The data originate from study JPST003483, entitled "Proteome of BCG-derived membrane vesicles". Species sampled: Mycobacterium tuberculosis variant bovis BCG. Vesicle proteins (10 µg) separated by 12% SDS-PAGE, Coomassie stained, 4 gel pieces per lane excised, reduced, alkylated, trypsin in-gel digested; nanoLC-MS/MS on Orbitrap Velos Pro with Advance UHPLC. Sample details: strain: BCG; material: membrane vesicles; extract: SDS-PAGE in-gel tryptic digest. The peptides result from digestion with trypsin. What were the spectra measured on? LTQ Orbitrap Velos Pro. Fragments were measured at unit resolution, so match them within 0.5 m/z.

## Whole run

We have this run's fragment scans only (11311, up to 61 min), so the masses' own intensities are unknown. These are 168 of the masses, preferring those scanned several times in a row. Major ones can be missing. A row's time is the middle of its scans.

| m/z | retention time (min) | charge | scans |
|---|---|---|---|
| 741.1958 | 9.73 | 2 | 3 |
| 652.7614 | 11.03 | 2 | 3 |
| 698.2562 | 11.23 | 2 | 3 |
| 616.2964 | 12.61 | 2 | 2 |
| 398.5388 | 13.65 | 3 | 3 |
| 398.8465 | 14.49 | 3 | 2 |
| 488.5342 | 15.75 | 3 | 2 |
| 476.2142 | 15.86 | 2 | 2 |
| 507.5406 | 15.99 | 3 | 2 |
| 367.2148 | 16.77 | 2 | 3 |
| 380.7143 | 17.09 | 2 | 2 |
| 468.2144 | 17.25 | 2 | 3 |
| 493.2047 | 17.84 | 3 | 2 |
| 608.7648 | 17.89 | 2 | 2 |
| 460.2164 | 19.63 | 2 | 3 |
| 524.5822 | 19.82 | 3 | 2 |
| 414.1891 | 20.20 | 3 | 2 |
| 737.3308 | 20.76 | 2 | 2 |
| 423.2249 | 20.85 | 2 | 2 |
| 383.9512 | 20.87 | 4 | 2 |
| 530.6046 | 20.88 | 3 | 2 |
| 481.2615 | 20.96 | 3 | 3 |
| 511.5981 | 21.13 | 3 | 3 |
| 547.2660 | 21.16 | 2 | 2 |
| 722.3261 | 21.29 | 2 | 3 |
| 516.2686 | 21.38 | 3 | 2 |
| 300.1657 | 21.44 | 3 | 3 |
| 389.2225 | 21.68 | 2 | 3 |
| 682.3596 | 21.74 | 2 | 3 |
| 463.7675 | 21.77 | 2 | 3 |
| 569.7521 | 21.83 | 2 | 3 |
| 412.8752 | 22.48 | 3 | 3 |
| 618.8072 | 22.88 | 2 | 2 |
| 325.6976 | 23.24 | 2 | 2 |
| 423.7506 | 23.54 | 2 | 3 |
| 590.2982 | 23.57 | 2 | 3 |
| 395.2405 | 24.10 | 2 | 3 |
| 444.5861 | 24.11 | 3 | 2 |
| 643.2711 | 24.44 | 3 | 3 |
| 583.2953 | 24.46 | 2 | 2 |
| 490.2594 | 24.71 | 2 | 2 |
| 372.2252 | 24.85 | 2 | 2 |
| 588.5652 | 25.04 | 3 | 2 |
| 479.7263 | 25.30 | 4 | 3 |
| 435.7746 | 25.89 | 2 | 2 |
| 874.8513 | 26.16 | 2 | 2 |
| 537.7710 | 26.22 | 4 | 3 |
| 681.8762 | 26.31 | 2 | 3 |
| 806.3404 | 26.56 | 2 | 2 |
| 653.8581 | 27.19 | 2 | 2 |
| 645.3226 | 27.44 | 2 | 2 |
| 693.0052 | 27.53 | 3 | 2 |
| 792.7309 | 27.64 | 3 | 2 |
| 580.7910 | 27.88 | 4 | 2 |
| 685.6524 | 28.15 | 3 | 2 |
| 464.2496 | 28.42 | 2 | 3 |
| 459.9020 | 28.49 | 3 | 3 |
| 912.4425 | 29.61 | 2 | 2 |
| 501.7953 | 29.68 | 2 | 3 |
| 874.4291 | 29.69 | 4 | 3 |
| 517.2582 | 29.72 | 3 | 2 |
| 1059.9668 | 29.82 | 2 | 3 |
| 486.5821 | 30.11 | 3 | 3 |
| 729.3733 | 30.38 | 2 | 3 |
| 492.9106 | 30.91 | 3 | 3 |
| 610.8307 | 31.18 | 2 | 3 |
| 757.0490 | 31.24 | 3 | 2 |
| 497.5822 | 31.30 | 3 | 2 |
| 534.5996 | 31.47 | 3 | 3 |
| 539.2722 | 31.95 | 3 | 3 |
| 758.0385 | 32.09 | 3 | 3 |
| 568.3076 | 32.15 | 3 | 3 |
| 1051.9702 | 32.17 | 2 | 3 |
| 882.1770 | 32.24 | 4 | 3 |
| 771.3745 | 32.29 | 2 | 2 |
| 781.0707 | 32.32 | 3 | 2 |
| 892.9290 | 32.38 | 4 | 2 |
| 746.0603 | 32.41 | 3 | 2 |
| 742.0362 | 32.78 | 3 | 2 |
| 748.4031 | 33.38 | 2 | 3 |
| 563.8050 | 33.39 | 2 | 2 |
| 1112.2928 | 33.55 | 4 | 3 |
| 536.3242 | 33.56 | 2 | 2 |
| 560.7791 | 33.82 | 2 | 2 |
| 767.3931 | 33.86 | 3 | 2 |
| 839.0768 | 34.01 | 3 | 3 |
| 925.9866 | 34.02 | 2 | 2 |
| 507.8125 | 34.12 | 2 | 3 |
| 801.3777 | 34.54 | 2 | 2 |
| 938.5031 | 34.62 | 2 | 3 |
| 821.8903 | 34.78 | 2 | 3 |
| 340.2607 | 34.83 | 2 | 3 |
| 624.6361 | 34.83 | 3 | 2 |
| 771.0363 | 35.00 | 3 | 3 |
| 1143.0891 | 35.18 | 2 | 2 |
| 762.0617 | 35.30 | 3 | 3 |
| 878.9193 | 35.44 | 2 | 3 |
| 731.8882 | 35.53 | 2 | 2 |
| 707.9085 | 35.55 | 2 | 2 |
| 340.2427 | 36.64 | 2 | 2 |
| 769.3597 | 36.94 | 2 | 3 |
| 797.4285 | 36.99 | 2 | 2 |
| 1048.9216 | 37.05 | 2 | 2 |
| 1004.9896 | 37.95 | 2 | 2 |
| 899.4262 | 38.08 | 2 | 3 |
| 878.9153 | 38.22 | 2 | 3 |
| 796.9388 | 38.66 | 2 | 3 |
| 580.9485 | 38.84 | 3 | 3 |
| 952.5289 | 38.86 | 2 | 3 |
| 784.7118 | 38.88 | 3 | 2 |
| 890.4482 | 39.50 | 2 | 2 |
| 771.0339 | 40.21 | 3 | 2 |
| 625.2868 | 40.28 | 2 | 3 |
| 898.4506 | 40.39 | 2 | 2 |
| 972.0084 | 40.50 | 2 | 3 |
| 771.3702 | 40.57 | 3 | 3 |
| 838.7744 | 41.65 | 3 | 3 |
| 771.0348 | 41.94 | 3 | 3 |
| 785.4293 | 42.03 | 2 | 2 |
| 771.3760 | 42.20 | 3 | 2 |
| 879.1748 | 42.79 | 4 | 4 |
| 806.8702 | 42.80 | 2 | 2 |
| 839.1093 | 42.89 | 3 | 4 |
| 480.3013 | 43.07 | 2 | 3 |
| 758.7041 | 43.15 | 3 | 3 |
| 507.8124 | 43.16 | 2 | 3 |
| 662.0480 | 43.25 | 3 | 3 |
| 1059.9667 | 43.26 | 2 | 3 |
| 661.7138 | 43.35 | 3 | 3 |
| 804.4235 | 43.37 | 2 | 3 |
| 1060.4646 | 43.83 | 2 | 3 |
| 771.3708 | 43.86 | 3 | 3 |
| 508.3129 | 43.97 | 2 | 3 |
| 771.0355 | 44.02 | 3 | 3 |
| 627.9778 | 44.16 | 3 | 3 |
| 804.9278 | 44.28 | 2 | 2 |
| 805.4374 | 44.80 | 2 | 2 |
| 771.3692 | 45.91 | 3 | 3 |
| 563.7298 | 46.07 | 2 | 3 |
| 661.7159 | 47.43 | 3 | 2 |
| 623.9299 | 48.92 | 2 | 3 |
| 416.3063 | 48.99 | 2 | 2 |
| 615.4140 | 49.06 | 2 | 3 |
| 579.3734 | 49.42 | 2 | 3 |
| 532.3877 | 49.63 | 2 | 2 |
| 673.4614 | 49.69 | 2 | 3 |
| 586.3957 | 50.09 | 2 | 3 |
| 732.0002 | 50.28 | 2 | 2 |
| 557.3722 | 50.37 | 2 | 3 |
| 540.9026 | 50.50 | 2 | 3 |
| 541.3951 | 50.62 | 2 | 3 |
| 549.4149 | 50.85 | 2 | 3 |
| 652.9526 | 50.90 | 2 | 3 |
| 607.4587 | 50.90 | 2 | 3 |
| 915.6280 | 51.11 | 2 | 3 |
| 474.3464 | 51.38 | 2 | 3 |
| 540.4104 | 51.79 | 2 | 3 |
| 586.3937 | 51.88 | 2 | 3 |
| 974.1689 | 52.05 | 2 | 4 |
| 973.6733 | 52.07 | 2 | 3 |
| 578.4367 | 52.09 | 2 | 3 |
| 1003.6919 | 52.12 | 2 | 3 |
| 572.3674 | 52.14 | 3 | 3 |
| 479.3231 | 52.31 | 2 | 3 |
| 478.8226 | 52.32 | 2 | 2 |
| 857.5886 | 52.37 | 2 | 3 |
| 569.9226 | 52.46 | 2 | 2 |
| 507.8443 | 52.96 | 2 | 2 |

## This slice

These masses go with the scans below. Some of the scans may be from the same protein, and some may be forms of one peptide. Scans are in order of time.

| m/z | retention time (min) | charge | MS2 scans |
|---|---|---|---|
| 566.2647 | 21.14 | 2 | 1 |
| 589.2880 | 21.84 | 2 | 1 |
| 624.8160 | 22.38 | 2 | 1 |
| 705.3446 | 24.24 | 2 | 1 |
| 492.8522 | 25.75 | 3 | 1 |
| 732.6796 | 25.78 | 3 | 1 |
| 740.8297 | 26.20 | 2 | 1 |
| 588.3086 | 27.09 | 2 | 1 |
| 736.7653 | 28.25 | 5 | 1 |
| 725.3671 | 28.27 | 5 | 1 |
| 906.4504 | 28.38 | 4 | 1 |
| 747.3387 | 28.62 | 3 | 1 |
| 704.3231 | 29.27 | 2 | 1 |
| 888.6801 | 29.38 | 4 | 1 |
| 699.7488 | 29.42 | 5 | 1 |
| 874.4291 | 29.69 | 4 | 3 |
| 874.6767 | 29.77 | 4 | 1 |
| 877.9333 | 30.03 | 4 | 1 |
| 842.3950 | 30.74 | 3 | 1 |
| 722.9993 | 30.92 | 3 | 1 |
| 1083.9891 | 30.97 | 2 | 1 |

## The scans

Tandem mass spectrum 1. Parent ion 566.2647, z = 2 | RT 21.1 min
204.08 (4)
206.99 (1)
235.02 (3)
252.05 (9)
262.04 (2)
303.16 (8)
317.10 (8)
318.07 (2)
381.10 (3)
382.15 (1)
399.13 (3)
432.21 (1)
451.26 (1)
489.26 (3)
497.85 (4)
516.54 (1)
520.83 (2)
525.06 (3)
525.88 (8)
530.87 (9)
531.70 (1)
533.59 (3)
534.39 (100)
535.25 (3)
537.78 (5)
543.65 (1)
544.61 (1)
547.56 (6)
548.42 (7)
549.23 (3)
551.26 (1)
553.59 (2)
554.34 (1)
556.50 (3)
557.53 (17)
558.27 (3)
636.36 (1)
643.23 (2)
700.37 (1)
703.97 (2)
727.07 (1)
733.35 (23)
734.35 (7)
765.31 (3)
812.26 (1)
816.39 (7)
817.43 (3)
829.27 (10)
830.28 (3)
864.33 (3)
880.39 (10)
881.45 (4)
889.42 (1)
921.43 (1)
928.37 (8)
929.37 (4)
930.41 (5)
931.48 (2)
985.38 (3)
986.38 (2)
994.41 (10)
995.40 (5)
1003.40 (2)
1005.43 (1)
Matched peaks: y2 = 204.08 | y3 = 303.16 | y4 = 432.21 | y5 = 489.26 | y7 = 733.35 | y8 = 880.39 | y9 = 994.41 | y9(2+) = 497.85 | b2 = 252.05 | b3 = 399.13 | b5 = 643.23 | b7 = 829.27 | b8 = 928.37 | b9 = 985.38 | b2-17 = 235.02 | b3-18 = 381.10 | prec-18(2+) = 557.53 | y7 isotope = 734.35 | b7 isotope = 830.28 | y8 isotope = 881.45 | b8 isotope = 929.37 | b9 isotope = 986.38 | y9 isotope = 995.40
ID: HNM[+15.9949]PFGEVGK (very high)
Source protein: Dye-decolorizing peroxidase (dyp, I6Y4U9)

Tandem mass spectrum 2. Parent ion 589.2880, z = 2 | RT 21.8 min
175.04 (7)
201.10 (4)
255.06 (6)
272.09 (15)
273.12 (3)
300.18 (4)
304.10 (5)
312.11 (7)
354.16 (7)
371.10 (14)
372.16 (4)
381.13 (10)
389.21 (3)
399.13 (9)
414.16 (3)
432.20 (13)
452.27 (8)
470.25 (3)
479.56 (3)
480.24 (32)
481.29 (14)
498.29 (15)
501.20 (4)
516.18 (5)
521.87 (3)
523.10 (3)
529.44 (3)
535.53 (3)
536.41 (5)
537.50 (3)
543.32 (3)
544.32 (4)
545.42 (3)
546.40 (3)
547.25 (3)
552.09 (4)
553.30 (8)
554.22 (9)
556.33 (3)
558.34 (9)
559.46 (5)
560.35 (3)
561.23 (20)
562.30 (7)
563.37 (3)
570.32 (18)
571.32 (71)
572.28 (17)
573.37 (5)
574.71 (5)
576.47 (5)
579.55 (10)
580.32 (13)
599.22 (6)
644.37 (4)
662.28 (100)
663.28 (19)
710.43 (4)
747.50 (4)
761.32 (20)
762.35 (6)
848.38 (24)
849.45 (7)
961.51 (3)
Matched peaks: y1 = 175.04 | y2 = 304.10 | y3 = 432.20 | y4 = 561.23 | y5 = 662.28 | y6 = 761.32 | y6(2+) = 381.13 | y7 = 848.38 | y8 = 961.51 | b5 = 516.18 | y3-18 = 414.16 | y4-18 = 543.32 | y5-18 = 644.37 | b3-18 = 312.11 | b4-18 = 399.13 | b5-18 = 498.29 | b6-18 = 599.22 | a4 = 389.21 | prec-18(2+) = 580.32 | y4 isotope = 562.30 | y5 isotope = 663.28 | y6 isotope = 762.35 | y7 isotope = 849.45
ID: ESLSVTEQER (very high)
Source protein: Dye-decolorizing peroxidase (dyp, I6Y4U9)

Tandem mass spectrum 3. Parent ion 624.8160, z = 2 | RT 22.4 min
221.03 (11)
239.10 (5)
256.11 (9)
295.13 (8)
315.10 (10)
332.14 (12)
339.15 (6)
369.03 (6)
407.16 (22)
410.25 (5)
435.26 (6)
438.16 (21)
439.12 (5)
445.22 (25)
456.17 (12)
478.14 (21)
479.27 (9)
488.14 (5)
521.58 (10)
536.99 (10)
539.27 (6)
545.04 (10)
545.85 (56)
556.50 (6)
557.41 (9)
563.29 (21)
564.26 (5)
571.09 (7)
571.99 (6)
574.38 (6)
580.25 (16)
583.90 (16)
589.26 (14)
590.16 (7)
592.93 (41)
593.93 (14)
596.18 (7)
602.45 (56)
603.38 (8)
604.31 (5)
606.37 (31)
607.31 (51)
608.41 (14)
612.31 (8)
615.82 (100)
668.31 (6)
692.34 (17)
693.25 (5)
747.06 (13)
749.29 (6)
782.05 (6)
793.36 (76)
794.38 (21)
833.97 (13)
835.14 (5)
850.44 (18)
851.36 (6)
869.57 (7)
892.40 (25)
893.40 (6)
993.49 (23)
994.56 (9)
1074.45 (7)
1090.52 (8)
Matched peaks: y3 = 435.26 | y4 = 563.29 | y5 = 692.34 | y6 = 793.36 | y7 = 892.40 | y8 = 993.49 | y9 = 1090.52 | y9(2+) = 545.85 | b2 = 256.11 | b4 = 456.17 | b5 = 557.41 | b9 = 1074.45 | b2-17 = 239.10 | b3-18 = 339.15 | b4-18 = 438.16 | b5-18 = 539.27 | b6-18 = 668.31 | prec-18(2+) = 615.82 | b4-18 isotope = 439.12 | y4 isotope = 564.26 | y5 isotope = 693.25 | y6 isotope = 794.38 | y7 isotope = 893.40 | y8 isotope = 994.56
ID: [+57.0215]-TPTVTEQM[+15.9949]LR (moderate)
Source protein: Dye-decolorizing peroxidase (dyp, I6Y4U9), if the peptide is right

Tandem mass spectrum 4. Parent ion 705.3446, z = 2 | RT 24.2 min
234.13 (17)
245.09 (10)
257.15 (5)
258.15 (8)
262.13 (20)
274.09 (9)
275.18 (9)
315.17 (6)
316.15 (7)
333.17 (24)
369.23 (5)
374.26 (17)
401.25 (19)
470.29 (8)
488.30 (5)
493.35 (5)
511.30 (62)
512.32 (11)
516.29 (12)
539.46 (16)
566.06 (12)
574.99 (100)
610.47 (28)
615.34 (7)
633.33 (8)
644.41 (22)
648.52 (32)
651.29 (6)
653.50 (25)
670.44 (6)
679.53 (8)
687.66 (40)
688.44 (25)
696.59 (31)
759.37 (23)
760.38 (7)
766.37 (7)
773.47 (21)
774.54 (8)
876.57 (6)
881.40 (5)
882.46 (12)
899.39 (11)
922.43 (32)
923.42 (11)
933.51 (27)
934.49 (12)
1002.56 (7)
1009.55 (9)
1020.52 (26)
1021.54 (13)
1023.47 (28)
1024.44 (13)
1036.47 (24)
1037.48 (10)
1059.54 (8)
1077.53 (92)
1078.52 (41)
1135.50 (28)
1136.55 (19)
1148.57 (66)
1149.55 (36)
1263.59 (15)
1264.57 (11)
Matched peaks: y2 = 275.18 | y3 = 374.26 | y4 = 511.30 | y5 = 610.47 | y6 = 773.47 | y7 = 933.51 | y8 = 1020.52 | y9 = 1077.53 | y9(2+) = 539.46 | y10 = 1148.57 | y10(2+) = 574.99 | y11(2+) = 648.52 | b2 = 262.13 | b3 = 333.17 | b8 = 899.39 | b9 = 1036.47 | b10 = 1135.50 | b11 = 1263.59 | y2-18 = 257.15 | y2-17 = 258.15 | y4-18 = 493.35 | y8-18 = 1002.56 | y9-18 = 1059.54 | b2-17 = 245.09 | b3-18 = 315.17 | b3-17 = 316.15 | b8-18 = 881.40 | b8-17 = 882.46 | a2 = 234.13 | prec-18(2+) = 696.59 | y4 isotope = 512.32 | y6 isotope = 774.54 | y7 isotope = 934.49 | y8 isotope = 1021.54 | b9 isotope = 1037.48 | y9 isotope = 1078.52 | b10 isotope = 1136.55 | y10 isotope = 1149.55 | b11 isotope = 1264.57
ID: NFAGSC[+57.0215]YVHVQK (high)
Source protein: Dye-decolorizing peroxidase (dyp, I6Y4U9)

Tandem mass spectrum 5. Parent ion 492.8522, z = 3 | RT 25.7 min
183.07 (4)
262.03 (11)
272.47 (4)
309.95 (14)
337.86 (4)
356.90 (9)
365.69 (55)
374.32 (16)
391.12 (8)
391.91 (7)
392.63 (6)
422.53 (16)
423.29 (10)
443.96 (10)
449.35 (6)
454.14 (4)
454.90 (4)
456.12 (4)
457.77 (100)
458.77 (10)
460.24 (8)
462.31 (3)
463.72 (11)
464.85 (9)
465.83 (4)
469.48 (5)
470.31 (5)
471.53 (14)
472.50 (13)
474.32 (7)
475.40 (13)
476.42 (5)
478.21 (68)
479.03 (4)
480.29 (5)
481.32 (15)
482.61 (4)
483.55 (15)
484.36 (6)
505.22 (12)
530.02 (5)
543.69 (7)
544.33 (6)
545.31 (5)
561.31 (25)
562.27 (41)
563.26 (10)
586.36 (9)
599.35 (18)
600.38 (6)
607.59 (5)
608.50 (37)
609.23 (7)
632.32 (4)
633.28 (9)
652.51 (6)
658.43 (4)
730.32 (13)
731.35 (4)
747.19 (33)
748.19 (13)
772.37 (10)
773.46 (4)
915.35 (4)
Matched peaks: y4 = 505.22 | y5 = 562.27 | y6 = 633.28 | y7 = 730.32 | y7(2+) = 365.69 | y9(2+) = 478.21 | y11(2+) = 608.50 | b2 = 262.03 | b6 = 747.19 | b6(2+) = 374.32 | b7(2+) = 422.53 | b8 = 915.35 | b10(2+) = 543.69 | y11-18(2+) = 599.35 | b5-18 = 561.31 | y5 isotope = 563.26 | y7 isotope = 731.35 | b6 isotope = 748.19
ID: NM[+15.9949]FLGDPAGNTDR with an iron(III) ion in place of three protons (+52.911 Da); the site is not settled (high)
Source protein: Dye-decolorizing peroxidase (dyp, I6Y4U9)

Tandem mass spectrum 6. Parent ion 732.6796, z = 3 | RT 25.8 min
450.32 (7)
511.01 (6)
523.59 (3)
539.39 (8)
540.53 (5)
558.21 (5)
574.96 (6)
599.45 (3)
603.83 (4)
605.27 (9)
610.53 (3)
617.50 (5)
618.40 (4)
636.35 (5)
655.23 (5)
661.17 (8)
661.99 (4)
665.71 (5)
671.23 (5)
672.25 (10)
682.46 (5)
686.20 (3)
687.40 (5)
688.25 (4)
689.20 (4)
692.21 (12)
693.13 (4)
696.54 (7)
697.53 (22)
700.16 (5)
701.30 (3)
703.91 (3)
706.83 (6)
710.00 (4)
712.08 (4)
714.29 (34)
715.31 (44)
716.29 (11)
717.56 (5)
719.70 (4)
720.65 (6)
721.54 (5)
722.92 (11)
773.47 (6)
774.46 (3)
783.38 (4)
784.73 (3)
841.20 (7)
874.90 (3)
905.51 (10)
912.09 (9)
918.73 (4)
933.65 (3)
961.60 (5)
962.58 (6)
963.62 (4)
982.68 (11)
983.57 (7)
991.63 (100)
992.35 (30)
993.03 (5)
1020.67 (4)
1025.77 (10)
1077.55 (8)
Against scan 4, this peptide measures about 786.34 Da heavier. Shared peaks include that scan's y6, y9 and y9(2+).
Matched peaks: y6 = 773.47 | y9 = 1077.55 | y9(2+) = 539.39 | y15(2+) = 905.51 | y17(2+) = 991.63 | b16(2+) = 912.09 | b18(2+) = 1025.77 | y17-18(2+) = 982.68 | y6 isotope = 774.46
ID: TIGDEDRNFAGSC[+57.0215]YVHVQK (very high)
Source protein: Dye-decolorizing peroxidase (dyp, I6Y4U9)

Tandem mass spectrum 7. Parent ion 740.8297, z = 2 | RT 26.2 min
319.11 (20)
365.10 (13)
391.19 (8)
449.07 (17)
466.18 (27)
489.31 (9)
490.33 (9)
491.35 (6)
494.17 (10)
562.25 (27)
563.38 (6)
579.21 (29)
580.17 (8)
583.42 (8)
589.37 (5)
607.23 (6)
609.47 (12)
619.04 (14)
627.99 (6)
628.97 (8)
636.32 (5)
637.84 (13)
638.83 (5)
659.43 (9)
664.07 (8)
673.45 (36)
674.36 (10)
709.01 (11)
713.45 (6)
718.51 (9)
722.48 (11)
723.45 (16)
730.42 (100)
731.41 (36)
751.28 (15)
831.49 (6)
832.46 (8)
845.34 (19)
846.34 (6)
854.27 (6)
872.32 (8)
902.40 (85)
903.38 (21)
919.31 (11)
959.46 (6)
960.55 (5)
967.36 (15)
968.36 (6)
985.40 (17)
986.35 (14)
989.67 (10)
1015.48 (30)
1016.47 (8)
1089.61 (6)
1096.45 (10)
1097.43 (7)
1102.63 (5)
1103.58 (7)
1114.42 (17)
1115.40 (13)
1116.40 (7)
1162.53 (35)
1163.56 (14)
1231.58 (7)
Against scan 5, the neutral mass is about 4.11 Da heavier. The peaks in common include that scan's y7. Moved by the same mass: scan 5's b6 to 751.28, b8 to 919.31.
Matched peaks: y3 = 391.19 | y7 = 730.42 | y8 = 845.34 | y9 = 902.40 | y10 = 1015.48 | y11 = 1162.53 | b2 = 319.11 | b3 = 466.18 | b4 = 579.21 | b5 = 636.32 | b6 = 751.28 | b8 = 919.31 | y7-17 = 713.45 | b3-17 = 449.07 | b9-17 = 959.46 | y5 or b4-17 = 562.25 | b4 isotope = 580.17 | y7 isotope = 731.41 | y8 isotope = 846.34 | y9 isotope = 903.38 | y10 isotope = 1016.47 | y11 isotope = 1163.56
ID: [+57.0215]-NM[+15.9949]FLGDPAGNTDR (high)
Source protein: Dye-decolorizing peroxidase (dyp, I6Y4U9)

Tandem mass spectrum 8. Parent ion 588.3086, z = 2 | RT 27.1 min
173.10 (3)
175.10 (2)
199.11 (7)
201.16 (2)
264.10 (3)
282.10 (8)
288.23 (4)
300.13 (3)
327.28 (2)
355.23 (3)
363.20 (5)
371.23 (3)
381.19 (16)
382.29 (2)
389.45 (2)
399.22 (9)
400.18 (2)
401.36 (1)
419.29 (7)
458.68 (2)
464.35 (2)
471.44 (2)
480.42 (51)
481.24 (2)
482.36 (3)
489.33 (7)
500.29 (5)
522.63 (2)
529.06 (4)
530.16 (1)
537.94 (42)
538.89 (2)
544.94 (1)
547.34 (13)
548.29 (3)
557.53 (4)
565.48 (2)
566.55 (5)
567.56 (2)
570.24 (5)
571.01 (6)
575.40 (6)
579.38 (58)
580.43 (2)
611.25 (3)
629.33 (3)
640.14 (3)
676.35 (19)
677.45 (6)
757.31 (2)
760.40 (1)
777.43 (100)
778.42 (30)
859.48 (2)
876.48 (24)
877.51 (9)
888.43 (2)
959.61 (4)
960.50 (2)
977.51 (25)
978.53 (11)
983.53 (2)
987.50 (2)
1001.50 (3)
Matched peaks: y1 = 175.10 | y2 = 288.23 | y3 = 419.29 | y4 = 547.34 | y5 = 676.35 | y6 = 777.43 | y7 = 876.48 | y8 = 977.51 | y8(2+) = 489.33 | y9(2+) = 537.94 | b2 = 199.11 | b3 = 300.13 | b4 = 399.22 | b5 = 500.29 | b6 = 629.33 | b7 = 757.31 | b8 = 888.43 | b9 = 1001.50 | y8-18 = 959.61 | y8-18(2+) = 480.42 | b3-18 = 282.10 | b4-18 = 381.19 | b5-18 = 482.36 | b6-18 = 611.25 | b9-18 = 983.53 | a4 = 371.23 | prec-18(2+) = 579.38 | b4-18 isotope = 382.29 | b4 isotope = 400.18 | y4 isotope = 548.29 | y5 isotope = 677.45 | y6 isotope = 778.42 | y7 isotope = 877.51 | y8 isotope = 978.53
ID: TPTVTEQMLR (very high)
Source protein: Dye-decolorizing peroxidase (dyp, I6Y4U9)

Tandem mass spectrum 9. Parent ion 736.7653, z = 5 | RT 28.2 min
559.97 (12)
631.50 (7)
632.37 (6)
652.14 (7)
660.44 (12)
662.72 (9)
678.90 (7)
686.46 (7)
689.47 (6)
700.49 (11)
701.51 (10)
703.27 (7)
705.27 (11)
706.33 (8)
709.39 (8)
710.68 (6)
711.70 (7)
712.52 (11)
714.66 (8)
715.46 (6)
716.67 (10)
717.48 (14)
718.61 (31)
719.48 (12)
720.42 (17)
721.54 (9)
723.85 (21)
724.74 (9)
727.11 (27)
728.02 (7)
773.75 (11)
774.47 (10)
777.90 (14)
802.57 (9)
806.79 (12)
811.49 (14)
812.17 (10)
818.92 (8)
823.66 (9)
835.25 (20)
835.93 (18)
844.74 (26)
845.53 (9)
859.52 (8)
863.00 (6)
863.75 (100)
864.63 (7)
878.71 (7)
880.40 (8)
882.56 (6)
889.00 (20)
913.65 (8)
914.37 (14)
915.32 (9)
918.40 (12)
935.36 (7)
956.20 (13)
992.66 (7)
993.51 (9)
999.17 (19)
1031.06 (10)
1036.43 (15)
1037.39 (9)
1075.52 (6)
Matched peaks: none
ID: unassigned

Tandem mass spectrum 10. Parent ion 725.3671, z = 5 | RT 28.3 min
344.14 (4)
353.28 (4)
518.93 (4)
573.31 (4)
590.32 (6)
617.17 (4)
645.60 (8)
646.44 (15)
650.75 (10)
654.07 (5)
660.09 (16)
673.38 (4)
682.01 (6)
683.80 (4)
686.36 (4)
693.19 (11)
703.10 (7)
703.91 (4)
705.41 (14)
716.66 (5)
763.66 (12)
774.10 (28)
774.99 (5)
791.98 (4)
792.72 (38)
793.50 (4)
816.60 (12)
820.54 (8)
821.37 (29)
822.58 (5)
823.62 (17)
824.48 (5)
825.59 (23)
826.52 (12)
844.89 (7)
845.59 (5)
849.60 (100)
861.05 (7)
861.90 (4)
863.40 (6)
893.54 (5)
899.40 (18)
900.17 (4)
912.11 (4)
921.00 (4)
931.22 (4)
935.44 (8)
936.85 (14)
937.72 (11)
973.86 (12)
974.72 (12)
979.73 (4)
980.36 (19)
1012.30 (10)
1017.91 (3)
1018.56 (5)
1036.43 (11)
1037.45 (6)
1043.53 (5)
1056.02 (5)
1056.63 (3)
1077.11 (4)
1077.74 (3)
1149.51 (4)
Matched peaks: y5 = 590.32 | y6 = 705.41 | y8 = 935.44 | y9 = 1036.43 | y10 = 1149.51 | y14(2+) = 774.10 | y15(2+) = 823.62 | y25(3+) = 899.40 | y26(3+) = 936.85 | b6 = 686.36 | b9 = 1043.53 | b17(2+) = 921.00 | b18(3+) = 660.09 | b19(3+) = 693.19 | b22(3+) = 792.72 | b23(3+) = 825.59 | y9-18 = 1018.56 | y7 or b15(2+) = 820.54 | b27(3+) or y27-18(3+) = 973.86 | y9 isotope = 1037.45
ID: TKLDDIELDDNAKPANSHVALNVITDDDGTERK (very high)
Source protein: Dye-decolorizing peroxidase (dyp, I6Y4U9)

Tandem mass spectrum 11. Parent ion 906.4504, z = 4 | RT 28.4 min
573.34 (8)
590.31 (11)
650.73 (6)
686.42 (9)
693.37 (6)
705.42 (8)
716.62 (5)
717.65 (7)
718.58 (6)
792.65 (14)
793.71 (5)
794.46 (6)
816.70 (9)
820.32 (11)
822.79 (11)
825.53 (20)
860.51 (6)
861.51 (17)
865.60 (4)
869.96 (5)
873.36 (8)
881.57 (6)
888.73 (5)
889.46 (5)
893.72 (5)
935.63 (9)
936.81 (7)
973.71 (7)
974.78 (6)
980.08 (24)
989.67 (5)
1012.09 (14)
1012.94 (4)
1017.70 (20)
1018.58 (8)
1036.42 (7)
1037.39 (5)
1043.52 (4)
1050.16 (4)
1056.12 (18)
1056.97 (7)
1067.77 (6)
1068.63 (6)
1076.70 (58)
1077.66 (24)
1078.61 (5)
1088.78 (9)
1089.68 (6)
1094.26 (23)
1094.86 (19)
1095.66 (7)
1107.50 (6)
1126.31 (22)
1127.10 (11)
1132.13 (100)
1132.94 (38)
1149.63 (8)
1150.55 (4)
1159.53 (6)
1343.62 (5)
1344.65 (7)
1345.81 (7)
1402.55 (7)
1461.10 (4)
The same neutral mass as scan 10, at another charge and at about the same time. The peaks in common include scan 10's b6, b9, b22(3+), b23(3+), y5, y6, y9 and y10.
Matched peaks: y5 = 590.31 | y6 = 705.42 | y9 = 1036.42 | y10 = 1149.63 | y17(2+) = 935.63 | y20(2+) = 1076.70 | y23(3+) = 822.79 | y27(3+) = 980.08 | y28(3+) = 1017.70 | y29(3+) = 1056.12 | y30(3+) = 1094.26 | b6 = 686.42 | b9 = 1043.52 | b12 = 1343.62 | b18(2+) = 989.67 | b22(3+) = 792.65 | b23(3+) = 825.53 | y7 or b15(2+) = 820.32 | y9 isotope = 1037.39 | y10 isotope = 1150.55
ID: TKLDDIELDDNAKPANSHVALNVITDDDGTERK (very high)
Source protein: Dye-decolorizing peroxidase (dyp, I6Y4U9)

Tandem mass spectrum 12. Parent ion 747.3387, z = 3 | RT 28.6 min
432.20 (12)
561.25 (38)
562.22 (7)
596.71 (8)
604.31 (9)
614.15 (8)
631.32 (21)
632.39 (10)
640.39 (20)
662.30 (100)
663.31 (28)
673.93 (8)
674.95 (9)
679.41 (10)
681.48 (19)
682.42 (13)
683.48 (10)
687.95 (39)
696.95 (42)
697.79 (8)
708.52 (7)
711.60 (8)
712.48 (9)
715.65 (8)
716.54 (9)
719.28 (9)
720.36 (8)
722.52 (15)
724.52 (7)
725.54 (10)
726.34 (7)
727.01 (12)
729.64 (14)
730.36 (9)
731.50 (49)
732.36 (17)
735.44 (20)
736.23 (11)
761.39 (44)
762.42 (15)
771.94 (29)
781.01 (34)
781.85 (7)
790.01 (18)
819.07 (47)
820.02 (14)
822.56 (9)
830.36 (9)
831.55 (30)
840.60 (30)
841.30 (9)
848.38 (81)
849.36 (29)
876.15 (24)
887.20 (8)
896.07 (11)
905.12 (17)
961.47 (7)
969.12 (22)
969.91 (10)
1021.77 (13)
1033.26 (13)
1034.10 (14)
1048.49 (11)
Matched peaks: y3 = 432.20 | y4 = 561.25 | y5 = 662.30 | y6 = 761.39 | y7 = 848.38 | y8 = 961.47 | y9 = 1048.49 | b5 = 719.28 | b9(2+) = 596.71 | b10(2+) = 640.39 | b11(2+) = 696.95 | b13(2+) = 790.01 | b14(2+) = 840.60 | b15(2+) = 905.12 | b16(2+) = 969.12 | y7-18 = 830.36 | b11-18(2+) = 687.95 | b12-18(2+) = 731.50 | b13-18(2+) = 781.01 | b14-18(2+) = 831.55 | b15-18(2+) = 896.07 | y4 isotope = 562.22 | y5 isotope = 663.31 | y6 isotope = 762.42 | y7 isotope = 849.36
ID: YVH[+57.0215]DM[+15.9949]ASWESLSVTEQER (low) or [+57.0215]-YVHDM[+15.9949]ASWESLSVTEQER (very low) or YVHD[+57.0215]M[+15.9949]ASWESLSVTEQER (very low)
Source protein: Dye-decolorizing peroxidase (dyp, I6Y4U9), if the peptide is right

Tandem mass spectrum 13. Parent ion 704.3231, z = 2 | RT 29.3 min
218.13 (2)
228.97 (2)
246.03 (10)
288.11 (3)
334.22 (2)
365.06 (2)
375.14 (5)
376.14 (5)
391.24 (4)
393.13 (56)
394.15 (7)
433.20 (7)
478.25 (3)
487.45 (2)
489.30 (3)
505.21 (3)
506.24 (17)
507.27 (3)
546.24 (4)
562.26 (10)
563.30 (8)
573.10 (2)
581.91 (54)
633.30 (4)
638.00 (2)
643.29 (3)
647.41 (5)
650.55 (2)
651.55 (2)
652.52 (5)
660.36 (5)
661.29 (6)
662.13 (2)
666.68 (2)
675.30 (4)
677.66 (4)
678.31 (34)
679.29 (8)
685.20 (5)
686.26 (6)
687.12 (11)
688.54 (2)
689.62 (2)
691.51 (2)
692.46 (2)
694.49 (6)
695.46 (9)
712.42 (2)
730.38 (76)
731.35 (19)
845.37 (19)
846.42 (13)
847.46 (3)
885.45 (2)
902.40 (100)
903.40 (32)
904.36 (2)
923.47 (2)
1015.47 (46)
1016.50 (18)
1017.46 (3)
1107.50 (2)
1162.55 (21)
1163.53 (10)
Relative to scan 7, the neutral mass is about 73.01 Da lighter. The peaks in common include that scan's y3, y7, y8, y9, y10 and y11. Moved by the same mass: that scan's b2 to 246.03, b3 to 393.13, b4 to 506.24, b5 to 563.30, b6 to 678.31.
Matched peaks: y3 = 391.24 | y4 = 505.21 | y5 = 562.26 | y6 = 633.30 | y7 = 730.38 | y8 = 845.37 | y9 = 902.40 | y10 = 1015.47 | y11 = 1162.55 | y11(2+) = 581.91 | y12(2+) = 647.41 | b2 = 246.03 | b3 = 393.13 | b4 = 506.24 | b5 = 563.30 | b6 = 678.31 | b8 = 846.42 | b10 = 1017.46 | y7-18 = 712.42 | b2-17 = 228.97 | b3-18 = 375.14 | b4-17 = 489.30 | b5-17 = 546.24 | b6-18 = 660.36 | b6-17 = 661.29 | a2 = 218.13 | a4 = 478.25 | prec-18(2+) = 695.46 | b3 isotope = 394.15 | b4 isotope = 507.27 | b6-17 isotope = 662.13 | b6 isotope = 679.29 | y7 isotope = 731.35 | b8 isotope = 847.46 | y10 isotope = 1016.50 | y11 isotope = 1163.53
ID: NMFLGDPAGNTDR (very high)
Source protein: Dye-decolorizing peroxidase (dyp, I6Y4U9)

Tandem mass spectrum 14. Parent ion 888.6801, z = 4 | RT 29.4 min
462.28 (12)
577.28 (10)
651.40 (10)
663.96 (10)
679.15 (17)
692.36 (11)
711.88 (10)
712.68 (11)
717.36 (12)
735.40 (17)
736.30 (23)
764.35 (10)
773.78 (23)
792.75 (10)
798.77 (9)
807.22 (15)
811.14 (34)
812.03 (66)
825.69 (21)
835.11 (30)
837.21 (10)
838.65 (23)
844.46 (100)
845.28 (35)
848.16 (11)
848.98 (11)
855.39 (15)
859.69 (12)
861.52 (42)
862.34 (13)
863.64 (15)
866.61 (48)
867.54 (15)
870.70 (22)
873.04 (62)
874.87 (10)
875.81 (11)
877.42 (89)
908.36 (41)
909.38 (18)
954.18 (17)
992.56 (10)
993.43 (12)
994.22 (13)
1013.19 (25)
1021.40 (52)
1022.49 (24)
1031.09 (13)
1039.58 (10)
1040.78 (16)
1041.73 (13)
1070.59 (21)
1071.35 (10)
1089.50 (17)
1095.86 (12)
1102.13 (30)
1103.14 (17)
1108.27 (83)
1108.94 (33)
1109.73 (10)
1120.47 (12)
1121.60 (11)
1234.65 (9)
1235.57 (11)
Matched peaks: y4 = 462.28 | y5 = 577.28 | y6 = 692.36 | y7 = 807.22 | y8 = 908.36 | y9 = 1021.40 | y10 = 1120.47 | y11 = 1234.65 | y30(3+) = 1108.27 | b16(2+) = 877.42 | b23(3+) = 844.46 | y18(2+) or b27(3+) = 992.56 | y8 isotope = 909.38 | y9 isotope = 1022.49 | y10 isotope = 1121.60
ID: TKLDDIELDDNAKPANSH[+57.0215]VALNVITDDDGTER (moderate)
Source protein: Dye-decolorizing peroxidase (dyp, I6Y4U9), if the peptide is right

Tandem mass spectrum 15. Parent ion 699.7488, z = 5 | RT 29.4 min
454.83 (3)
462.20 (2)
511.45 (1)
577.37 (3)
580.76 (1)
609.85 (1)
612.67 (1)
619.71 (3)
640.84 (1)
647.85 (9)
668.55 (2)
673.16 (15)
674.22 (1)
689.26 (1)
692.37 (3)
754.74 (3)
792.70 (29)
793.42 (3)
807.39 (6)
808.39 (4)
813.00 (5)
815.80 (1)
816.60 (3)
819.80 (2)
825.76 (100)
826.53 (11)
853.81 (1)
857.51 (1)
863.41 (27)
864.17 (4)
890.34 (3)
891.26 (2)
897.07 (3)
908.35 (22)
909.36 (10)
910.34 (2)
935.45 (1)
Relative to scan 11, this peptide measures about 128.06 Da lighter. Recurring here: that scan's b22(3+) and b23(3+). Shifted by that mass: that scan's y5 to 462.20 (y4 here), y6 to 577.37 (y5 here), y9 to 908.35 (y8 here).
Matched peaks: y4 = 462.20 | y5 = 577.37 | y6 = 692.37 | y7 = 807.39 | y8 = 908.35 | y8(2+) = 454.83 | b22(3+) = 792.70 | b23(3+) = 825.76 | b24(3+) = 863.41 | y8-18 = 890.34 | y8 isotope = 909.36
ID: TKLDDIELDDNAKPANSHVALNVITDDDGTER (high)
Source protein: Dye-decolorizing peroxidase (dyp, I6Y4U9)

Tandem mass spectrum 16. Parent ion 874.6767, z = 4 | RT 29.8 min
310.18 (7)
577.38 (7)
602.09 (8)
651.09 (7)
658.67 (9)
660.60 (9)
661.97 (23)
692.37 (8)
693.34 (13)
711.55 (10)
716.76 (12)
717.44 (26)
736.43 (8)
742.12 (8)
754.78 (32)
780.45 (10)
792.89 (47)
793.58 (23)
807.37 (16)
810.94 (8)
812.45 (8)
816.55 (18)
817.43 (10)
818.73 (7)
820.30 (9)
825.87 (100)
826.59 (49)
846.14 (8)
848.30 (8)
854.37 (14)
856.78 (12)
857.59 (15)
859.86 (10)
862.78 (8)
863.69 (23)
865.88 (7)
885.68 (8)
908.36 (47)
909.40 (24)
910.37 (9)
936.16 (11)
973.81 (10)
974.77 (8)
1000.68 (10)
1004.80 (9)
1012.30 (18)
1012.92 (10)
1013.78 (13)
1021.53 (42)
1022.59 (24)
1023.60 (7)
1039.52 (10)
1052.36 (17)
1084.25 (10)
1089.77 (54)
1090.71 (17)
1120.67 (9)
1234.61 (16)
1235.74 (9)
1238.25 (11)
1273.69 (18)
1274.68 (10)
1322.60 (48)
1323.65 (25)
Matched peaks: y5 = 577.38 | y6 = 692.37 | y7 = 807.37 | y8 = 908.36 | y9 = 1021.53 | y10 = 1120.67 | y11 = 1234.61 | y19(2+) = 1012.92 | y22(3+) = 780.45 | y23(3+) = 818.73 | y30(3+) = 1089.77 | b18(3+) = 660.60 | b19(2+) = 1039.52 | b21(3+) = 754.78 | b22(3+) = 792.89 | b23(2+) = 1238.25 | b23(3+) = 825.87 | b24(3+) = 863.69 | y8 isotope = 909.40 | y9 isotope = 1022.59 | y11 isotope = 1235.74
ID: TKLDDIELDDNAKPAN[+0.9840]SHVALNVITDDDGTER (very low) or TKLDDIELDDN[+0.9840]AKPANSHVALNVITDDDGTER (very low) or TKLDDIELDDNAKPANSHVALNVITDDDGTER selected as M+1 (very low)
Source protein: Dye-decolorizing peroxidase (dyp, I6Y4U9), if the peptide is right

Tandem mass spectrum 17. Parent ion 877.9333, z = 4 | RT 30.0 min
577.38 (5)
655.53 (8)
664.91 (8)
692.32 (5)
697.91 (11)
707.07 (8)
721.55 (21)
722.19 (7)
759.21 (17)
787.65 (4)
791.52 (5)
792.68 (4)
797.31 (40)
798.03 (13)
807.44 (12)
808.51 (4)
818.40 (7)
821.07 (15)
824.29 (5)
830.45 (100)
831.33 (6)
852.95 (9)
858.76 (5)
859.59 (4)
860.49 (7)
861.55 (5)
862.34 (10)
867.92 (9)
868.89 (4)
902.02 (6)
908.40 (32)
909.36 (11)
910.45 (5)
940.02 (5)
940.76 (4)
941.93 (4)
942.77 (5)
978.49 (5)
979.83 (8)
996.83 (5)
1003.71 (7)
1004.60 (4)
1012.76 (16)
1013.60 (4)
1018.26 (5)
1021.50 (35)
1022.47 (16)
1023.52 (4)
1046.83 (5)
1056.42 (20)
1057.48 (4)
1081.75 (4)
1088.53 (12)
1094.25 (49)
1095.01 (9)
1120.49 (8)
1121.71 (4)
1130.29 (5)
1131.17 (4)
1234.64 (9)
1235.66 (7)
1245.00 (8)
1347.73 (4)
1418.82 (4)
Matched peaks: y5 = 577.38 | y6 = 692.32 | y7 = 807.44 | y8 = 908.40 | y9 = 1021.50 | y10 = 1120.49 | y11 = 1234.64 | y12 = 1347.73 | y13 = 1418.82 | y19(2+) = 1012.76 | y27(3+) = 979.83 | y29(3+) = 1056.42 | y30(3+) = 1094.25 | b8 = 942.77 | b18(2+) = 996.83 | b18(3+) = 664.91 | b19(3+) = 697.91 | b20(2+) = 1081.75 | b20(3+) = 721.55 | b22(3+) = 797.31 | b23(2+) = 1245.00 | b23(3+) = 830.45 | b24(3+) = 867.92 | b21(3+) or y14(2+) = 759.21 | y7 isotope = 808.51 | y8 isotope = 909.36 | y9 isotope = 1022.47 | y11 isotope = 1235.66
ID: TKLDDIE[+14.0157]LDDNAKPANSHVALNVITDDDGTER (very low) or TKLDDIELD[+14.0157]DNAKPANSHVALNVITDDDGTER (very low) or TK[+14.0157]LDDIELDDNAKPANSHVALNVITDDDGTER (very low) or TKLD[+14.0157]DIELDDNAKPANSHVALNVITDDDGTER (very low)
Source protein: Dye-decolorizing peroxidase (dyp, I6Y4U9), if the peptide is right

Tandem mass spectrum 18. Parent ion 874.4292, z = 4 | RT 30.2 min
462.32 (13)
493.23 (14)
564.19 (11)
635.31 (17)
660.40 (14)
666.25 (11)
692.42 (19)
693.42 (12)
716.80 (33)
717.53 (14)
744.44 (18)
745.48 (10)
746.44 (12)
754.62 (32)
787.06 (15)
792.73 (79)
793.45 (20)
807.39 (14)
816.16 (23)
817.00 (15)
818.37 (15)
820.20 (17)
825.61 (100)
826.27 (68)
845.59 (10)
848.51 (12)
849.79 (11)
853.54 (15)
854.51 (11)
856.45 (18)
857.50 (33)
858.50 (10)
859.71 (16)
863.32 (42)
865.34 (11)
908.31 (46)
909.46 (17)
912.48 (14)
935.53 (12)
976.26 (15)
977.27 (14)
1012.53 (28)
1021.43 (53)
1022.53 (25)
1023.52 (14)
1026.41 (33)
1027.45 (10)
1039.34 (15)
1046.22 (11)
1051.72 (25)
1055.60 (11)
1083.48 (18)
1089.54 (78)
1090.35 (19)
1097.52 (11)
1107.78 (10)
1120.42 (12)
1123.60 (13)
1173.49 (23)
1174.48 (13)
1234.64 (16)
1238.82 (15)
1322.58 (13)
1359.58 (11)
The same neutral mass as scan 15, at another charge. The peaks in common include scan 15's b22(3+), b23(3+), b24(3+), y4, y6, y7 and y8.
Matched peaks: y4 = 462.32 | y6 = 692.42 | y7 = 807.39 | y8 = 908.31 | y9 = 1021.43 | y10 = 1120.42 | y11 = 1234.64 | y19(2+) = 1012.53 | y29(3+) = 1051.72 | y30(3+) = 1089.54 | b19(2+) = 1039.34 | b20(3+) = 716.80 | b21(3+) = 754.62 | b22(3+) = 792.73 | b23(3+) = 825.61 | b24(3+) = 863.32 | b9-17 = 1026.41 | y8 isotope = 909.46 | y9 isotope = 1022.53 | b9-17 isotope = 1027.45
ID: TKLDDIELDDNAKPANSHVALNVITDDDGTER (very high)
Source protein: Dye-decolorizing peroxidase (dyp, I6Y4U9)

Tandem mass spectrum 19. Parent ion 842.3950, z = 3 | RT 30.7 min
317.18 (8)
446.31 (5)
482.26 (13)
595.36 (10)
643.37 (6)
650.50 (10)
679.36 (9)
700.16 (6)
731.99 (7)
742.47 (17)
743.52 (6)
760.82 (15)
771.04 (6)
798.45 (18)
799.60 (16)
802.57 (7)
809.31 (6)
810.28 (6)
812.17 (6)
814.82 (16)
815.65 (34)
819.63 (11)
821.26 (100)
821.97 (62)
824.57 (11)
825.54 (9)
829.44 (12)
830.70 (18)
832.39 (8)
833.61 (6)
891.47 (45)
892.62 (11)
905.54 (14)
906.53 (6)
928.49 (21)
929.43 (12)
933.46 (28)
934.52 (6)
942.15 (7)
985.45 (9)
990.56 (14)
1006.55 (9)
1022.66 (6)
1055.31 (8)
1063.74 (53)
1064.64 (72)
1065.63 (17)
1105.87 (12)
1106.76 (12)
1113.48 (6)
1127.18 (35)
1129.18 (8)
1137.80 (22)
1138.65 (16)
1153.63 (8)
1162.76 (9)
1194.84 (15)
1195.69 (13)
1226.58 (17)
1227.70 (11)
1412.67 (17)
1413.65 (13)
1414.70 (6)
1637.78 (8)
Compared with scan 1, this peptide measures about 1393.65 Da heavier. Recurring here: that scan's b5, b7, b8 and b9. Shifted by that mass, divided by the ion's charge: that scan's y9(2+) to 1194.84 (y21(2+) here).
Matched peaks: y4 = 482.26 | y5 = 595.36 | y6 = 742.47 | y7 = 905.54 | y8 = 1006.55 | y9 = 1063.74 | y10 = 1226.58 | y12 = 1412.67 | y13(2+) = 771.04 | y17(2+) = 942.15 | y20(2+) = 1137.80 | y21(2+) = 1194.84 | b5 = 643.37 | b7 = 829.44 | b8 = 928.49 | b9 = 985.45 | b10 = 1113.48 | b12(2+) = 650.50 | b13(2+) = 731.99 | b14(2+) = 760.82 | b18(2+) = 1022.66 | y19-18(2+) = 1055.31 | b11-17 = 1153.63 | y6 isotope = 743.52 | y7 isotope = 906.53 | b8 isotope = 929.43 | y10 isotope = 1227.70 | y12 isotope = 1413.65
ID: HNM[+15.9949]PFGEVGKGEYGTYFIGYSR (very high)
Source protein: Dye-decolorizing peroxidase (dyp, I6Y4U9)

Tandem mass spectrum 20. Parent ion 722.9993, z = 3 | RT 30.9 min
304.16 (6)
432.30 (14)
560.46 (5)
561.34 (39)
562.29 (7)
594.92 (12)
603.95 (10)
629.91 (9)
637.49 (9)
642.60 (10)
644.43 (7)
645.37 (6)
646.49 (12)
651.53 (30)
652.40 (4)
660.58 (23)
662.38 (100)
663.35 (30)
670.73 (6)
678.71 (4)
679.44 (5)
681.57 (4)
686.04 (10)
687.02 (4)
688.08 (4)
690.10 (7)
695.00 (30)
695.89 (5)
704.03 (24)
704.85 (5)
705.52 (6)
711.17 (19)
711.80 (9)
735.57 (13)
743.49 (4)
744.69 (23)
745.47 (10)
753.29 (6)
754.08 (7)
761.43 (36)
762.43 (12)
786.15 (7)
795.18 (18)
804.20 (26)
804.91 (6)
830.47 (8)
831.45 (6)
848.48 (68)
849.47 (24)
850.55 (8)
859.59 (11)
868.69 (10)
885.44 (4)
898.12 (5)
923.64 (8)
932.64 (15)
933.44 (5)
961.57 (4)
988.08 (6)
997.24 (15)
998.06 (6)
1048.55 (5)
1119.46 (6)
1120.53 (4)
Compared with scan 2, the neutral mass is about 989.41 Da heavier. Shared peaks include scan 2's y2, y3, y4, y5, y6, y7 and y8.
Matched peaks: y2 = 304.16 | y3 = 432.30 | y4 = 561.34 | y5 = 662.38 | y6 = 761.43 | y7 = 848.48 | y8 = 961.57 | y9 = 1048.55 | b9 = 1119.46 | b9(2+) = 560.46 | b10(2+) = 603.95 | b11(2+) = 660.58 | b12(2+) = 704.03 | b14(2+) = 804.20 | b15(2+) = 868.69 | b16(2+) = 932.64 | b17(2+) = 997.24 | y5-18 = 644.43 | y6-18 = 743.49 | y7-18 = 830.47 | b10-18(2+) = 594.92 | b11-18(2+) = 651.53 | b12-18(2+) = 695.00 | b13-18(2+) = 744.69 | b14-18(2+) = 795.18 | b15-18(2+) = 859.59 | b16-18(2+) = 923.64 | y4 isotope = 562.29 | y5 isotope = 663.35 | y6 isotope = 762.43 | y7 isotope = 849.47 | b9 isotope = 1120.53
ID: YVHDMASWESLSVTEQER (very high)
Source protein: Dye-decolorizing peroxidase (dyp, I6Y4U9)

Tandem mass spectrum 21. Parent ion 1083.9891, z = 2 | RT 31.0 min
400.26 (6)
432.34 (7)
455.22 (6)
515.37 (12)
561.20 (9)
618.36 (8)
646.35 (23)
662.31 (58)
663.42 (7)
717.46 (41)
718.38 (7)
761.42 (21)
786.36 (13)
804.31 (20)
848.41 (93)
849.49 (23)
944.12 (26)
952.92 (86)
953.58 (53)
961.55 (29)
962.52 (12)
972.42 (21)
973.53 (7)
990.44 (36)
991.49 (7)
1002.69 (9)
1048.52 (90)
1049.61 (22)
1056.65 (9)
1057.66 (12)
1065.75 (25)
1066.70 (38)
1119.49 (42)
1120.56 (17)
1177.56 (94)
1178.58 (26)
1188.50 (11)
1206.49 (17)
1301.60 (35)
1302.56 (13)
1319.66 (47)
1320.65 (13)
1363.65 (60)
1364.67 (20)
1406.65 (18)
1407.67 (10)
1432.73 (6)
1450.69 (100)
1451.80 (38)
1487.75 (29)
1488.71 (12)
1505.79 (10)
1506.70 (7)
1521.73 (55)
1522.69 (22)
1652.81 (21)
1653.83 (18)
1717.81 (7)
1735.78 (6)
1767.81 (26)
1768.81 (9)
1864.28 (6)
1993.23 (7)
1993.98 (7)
Same neutral mass as scan 20, in a different charge state and at about the same time. The peaks in common include that scan's b9, y3, y4, y5, y6, y7, y8 and y9.
Matched peaks: y3 = 432.34 | y4 = 561.20 | y5 = 662.31 | y6 = 761.42 | y7 = 848.41 | y8 = 961.55 | y9 = 1048.52 | y10 = 1177.56 | y11 = 1363.65 | y12 = 1450.69 | y13 = 1521.73 | y14 = 1652.81 | y15 = 1767.81 | y16(2+) = 952.92 | y17(2+) = 1002.69 | b3 = 400.26 | b4 = 515.37 | b5 = 646.35 | b6 = 717.46 | b7 = 804.31 | b8 = 990.44 | b9 = 1119.49 | b10 = 1206.49 | b11 = 1319.66 | b12 = 1406.65 | b13 = 1505.79 | b15 = 1735.78 | y12-18 = 1432.73 | y16-18(2+) = 944.12 | b7-18 = 786.36 | b8-18 = 972.42 | b10-18 = 1188.50 | b11-18 = 1301.60 | b13-18 = 1487.75 | b15-18 = 1717.81 | a5 = 618.36 | y5 isotope = 663.42 | b6 isotope = 718.38 | y7 isotope = 849.49 | y8 isotope = 962.52 | b8-18 isotope = 973.53 | b8 isotope = 991.49 | y9 isotope = 1049.61 | b9 isotope = 1120.56 | y10 isotope = 1178.58 | b11-18 isotope = 1302.56 | b11 isotope = 1320.65 | y11 isotope = 1364.67 | b12 isotope = 1407.67 | y12 isotope = 1451.80 | b13-18 isotope = 1488.71 | b13 isotope = 1506.70 | y13 isotope = 1522.69 | y14 isotope = 1653.83 | y15 isotope = 1768.81
ID: YVHDMASWESLSVTEQER (very high)
Source protein: Dye-decolorizing peroxidase (dyp, I6Y4U9)

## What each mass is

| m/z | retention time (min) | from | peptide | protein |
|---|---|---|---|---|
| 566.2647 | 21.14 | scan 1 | HNM[+15.9949]PFGEVGK | dyp |
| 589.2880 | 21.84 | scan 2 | ESLSVTEQER | dyp |
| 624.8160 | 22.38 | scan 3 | [+57.0215]-TPTVTEQM[+15.9949]LR (uncertain) | dyp, if the peptide is right |
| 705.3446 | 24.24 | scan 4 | NFAGSC[+57.0215]YVHVQK | dyp |
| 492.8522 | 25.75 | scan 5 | NM[+15.9949]FLGDPAGNTDR, carrying an iron(III) ion in place of three protons (+52.911 Da) at an undetermined site | dyp |
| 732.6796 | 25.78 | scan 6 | TIGDEDRNFAGSC[+57.0215]YVHVQK | dyp |
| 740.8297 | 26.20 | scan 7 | [+57.0215]-NM[+15.9949]FLGDPAGNTDR | dyp |
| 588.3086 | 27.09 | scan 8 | TPTVTEQMLR | dyp |
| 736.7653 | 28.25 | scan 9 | unlabelled | - |
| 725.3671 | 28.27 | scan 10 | TKLDDIELDDNAKPANSHVALNVITDDDGTERK | dyp |
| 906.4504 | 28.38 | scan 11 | TKLDDIELDDNAKPANSHVALNVITDDDGTERK | dyp |
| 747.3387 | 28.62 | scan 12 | YVH[+57.0215]DM[+15.9949]ASWESLSVTEQER (only a guess) | dyp, if the peptide is right |
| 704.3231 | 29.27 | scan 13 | NMFLGDPAGNTDR | dyp |
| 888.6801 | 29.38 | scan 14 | TKLDDIELDDNAKPANSH[+57.0215]VALNVITDDDGTER (uncertain) | dyp, if the peptide is right |
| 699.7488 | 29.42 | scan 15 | TKLDDIELDDNAKPANSHVALNVITDDDGTER | dyp |
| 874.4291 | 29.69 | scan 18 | TKLDDIELDDNAKPANSHVALNVITDDDGTER | dyp |
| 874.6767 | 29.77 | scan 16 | TKLDDIELDDNAKPAN[+0.9840]SHVALNVITDDDGTER (only a guess) | dyp, if the peptide is right |
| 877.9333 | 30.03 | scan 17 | TKLDDIE[+14.0157]LDDNAKPANSHVALNVITDDDGTER (only a guess) | dyp, if the peptide is right |
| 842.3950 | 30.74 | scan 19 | HNM[+15.9949]PFGEVGKGEYGTYFIGYSR | dyp |
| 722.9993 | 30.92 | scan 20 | YVHDMASWESLSVTEQER | dyp |
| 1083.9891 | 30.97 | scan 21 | YVHDMASWESLSVTEQER | dyp |

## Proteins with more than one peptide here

- Scans 1, 2, 4, 5, 6, 7, 8, 10, 11, 13, 15, 18, 19, 20 and 21: 10 peptides of Dye-decolorizing peroxidase (dyp, I6Y4U9). These scans cover residues 164-200, 205-237 and 241-285 of its 335 residues. Scans 3, 12, 14, 16 and 17 may belong here too.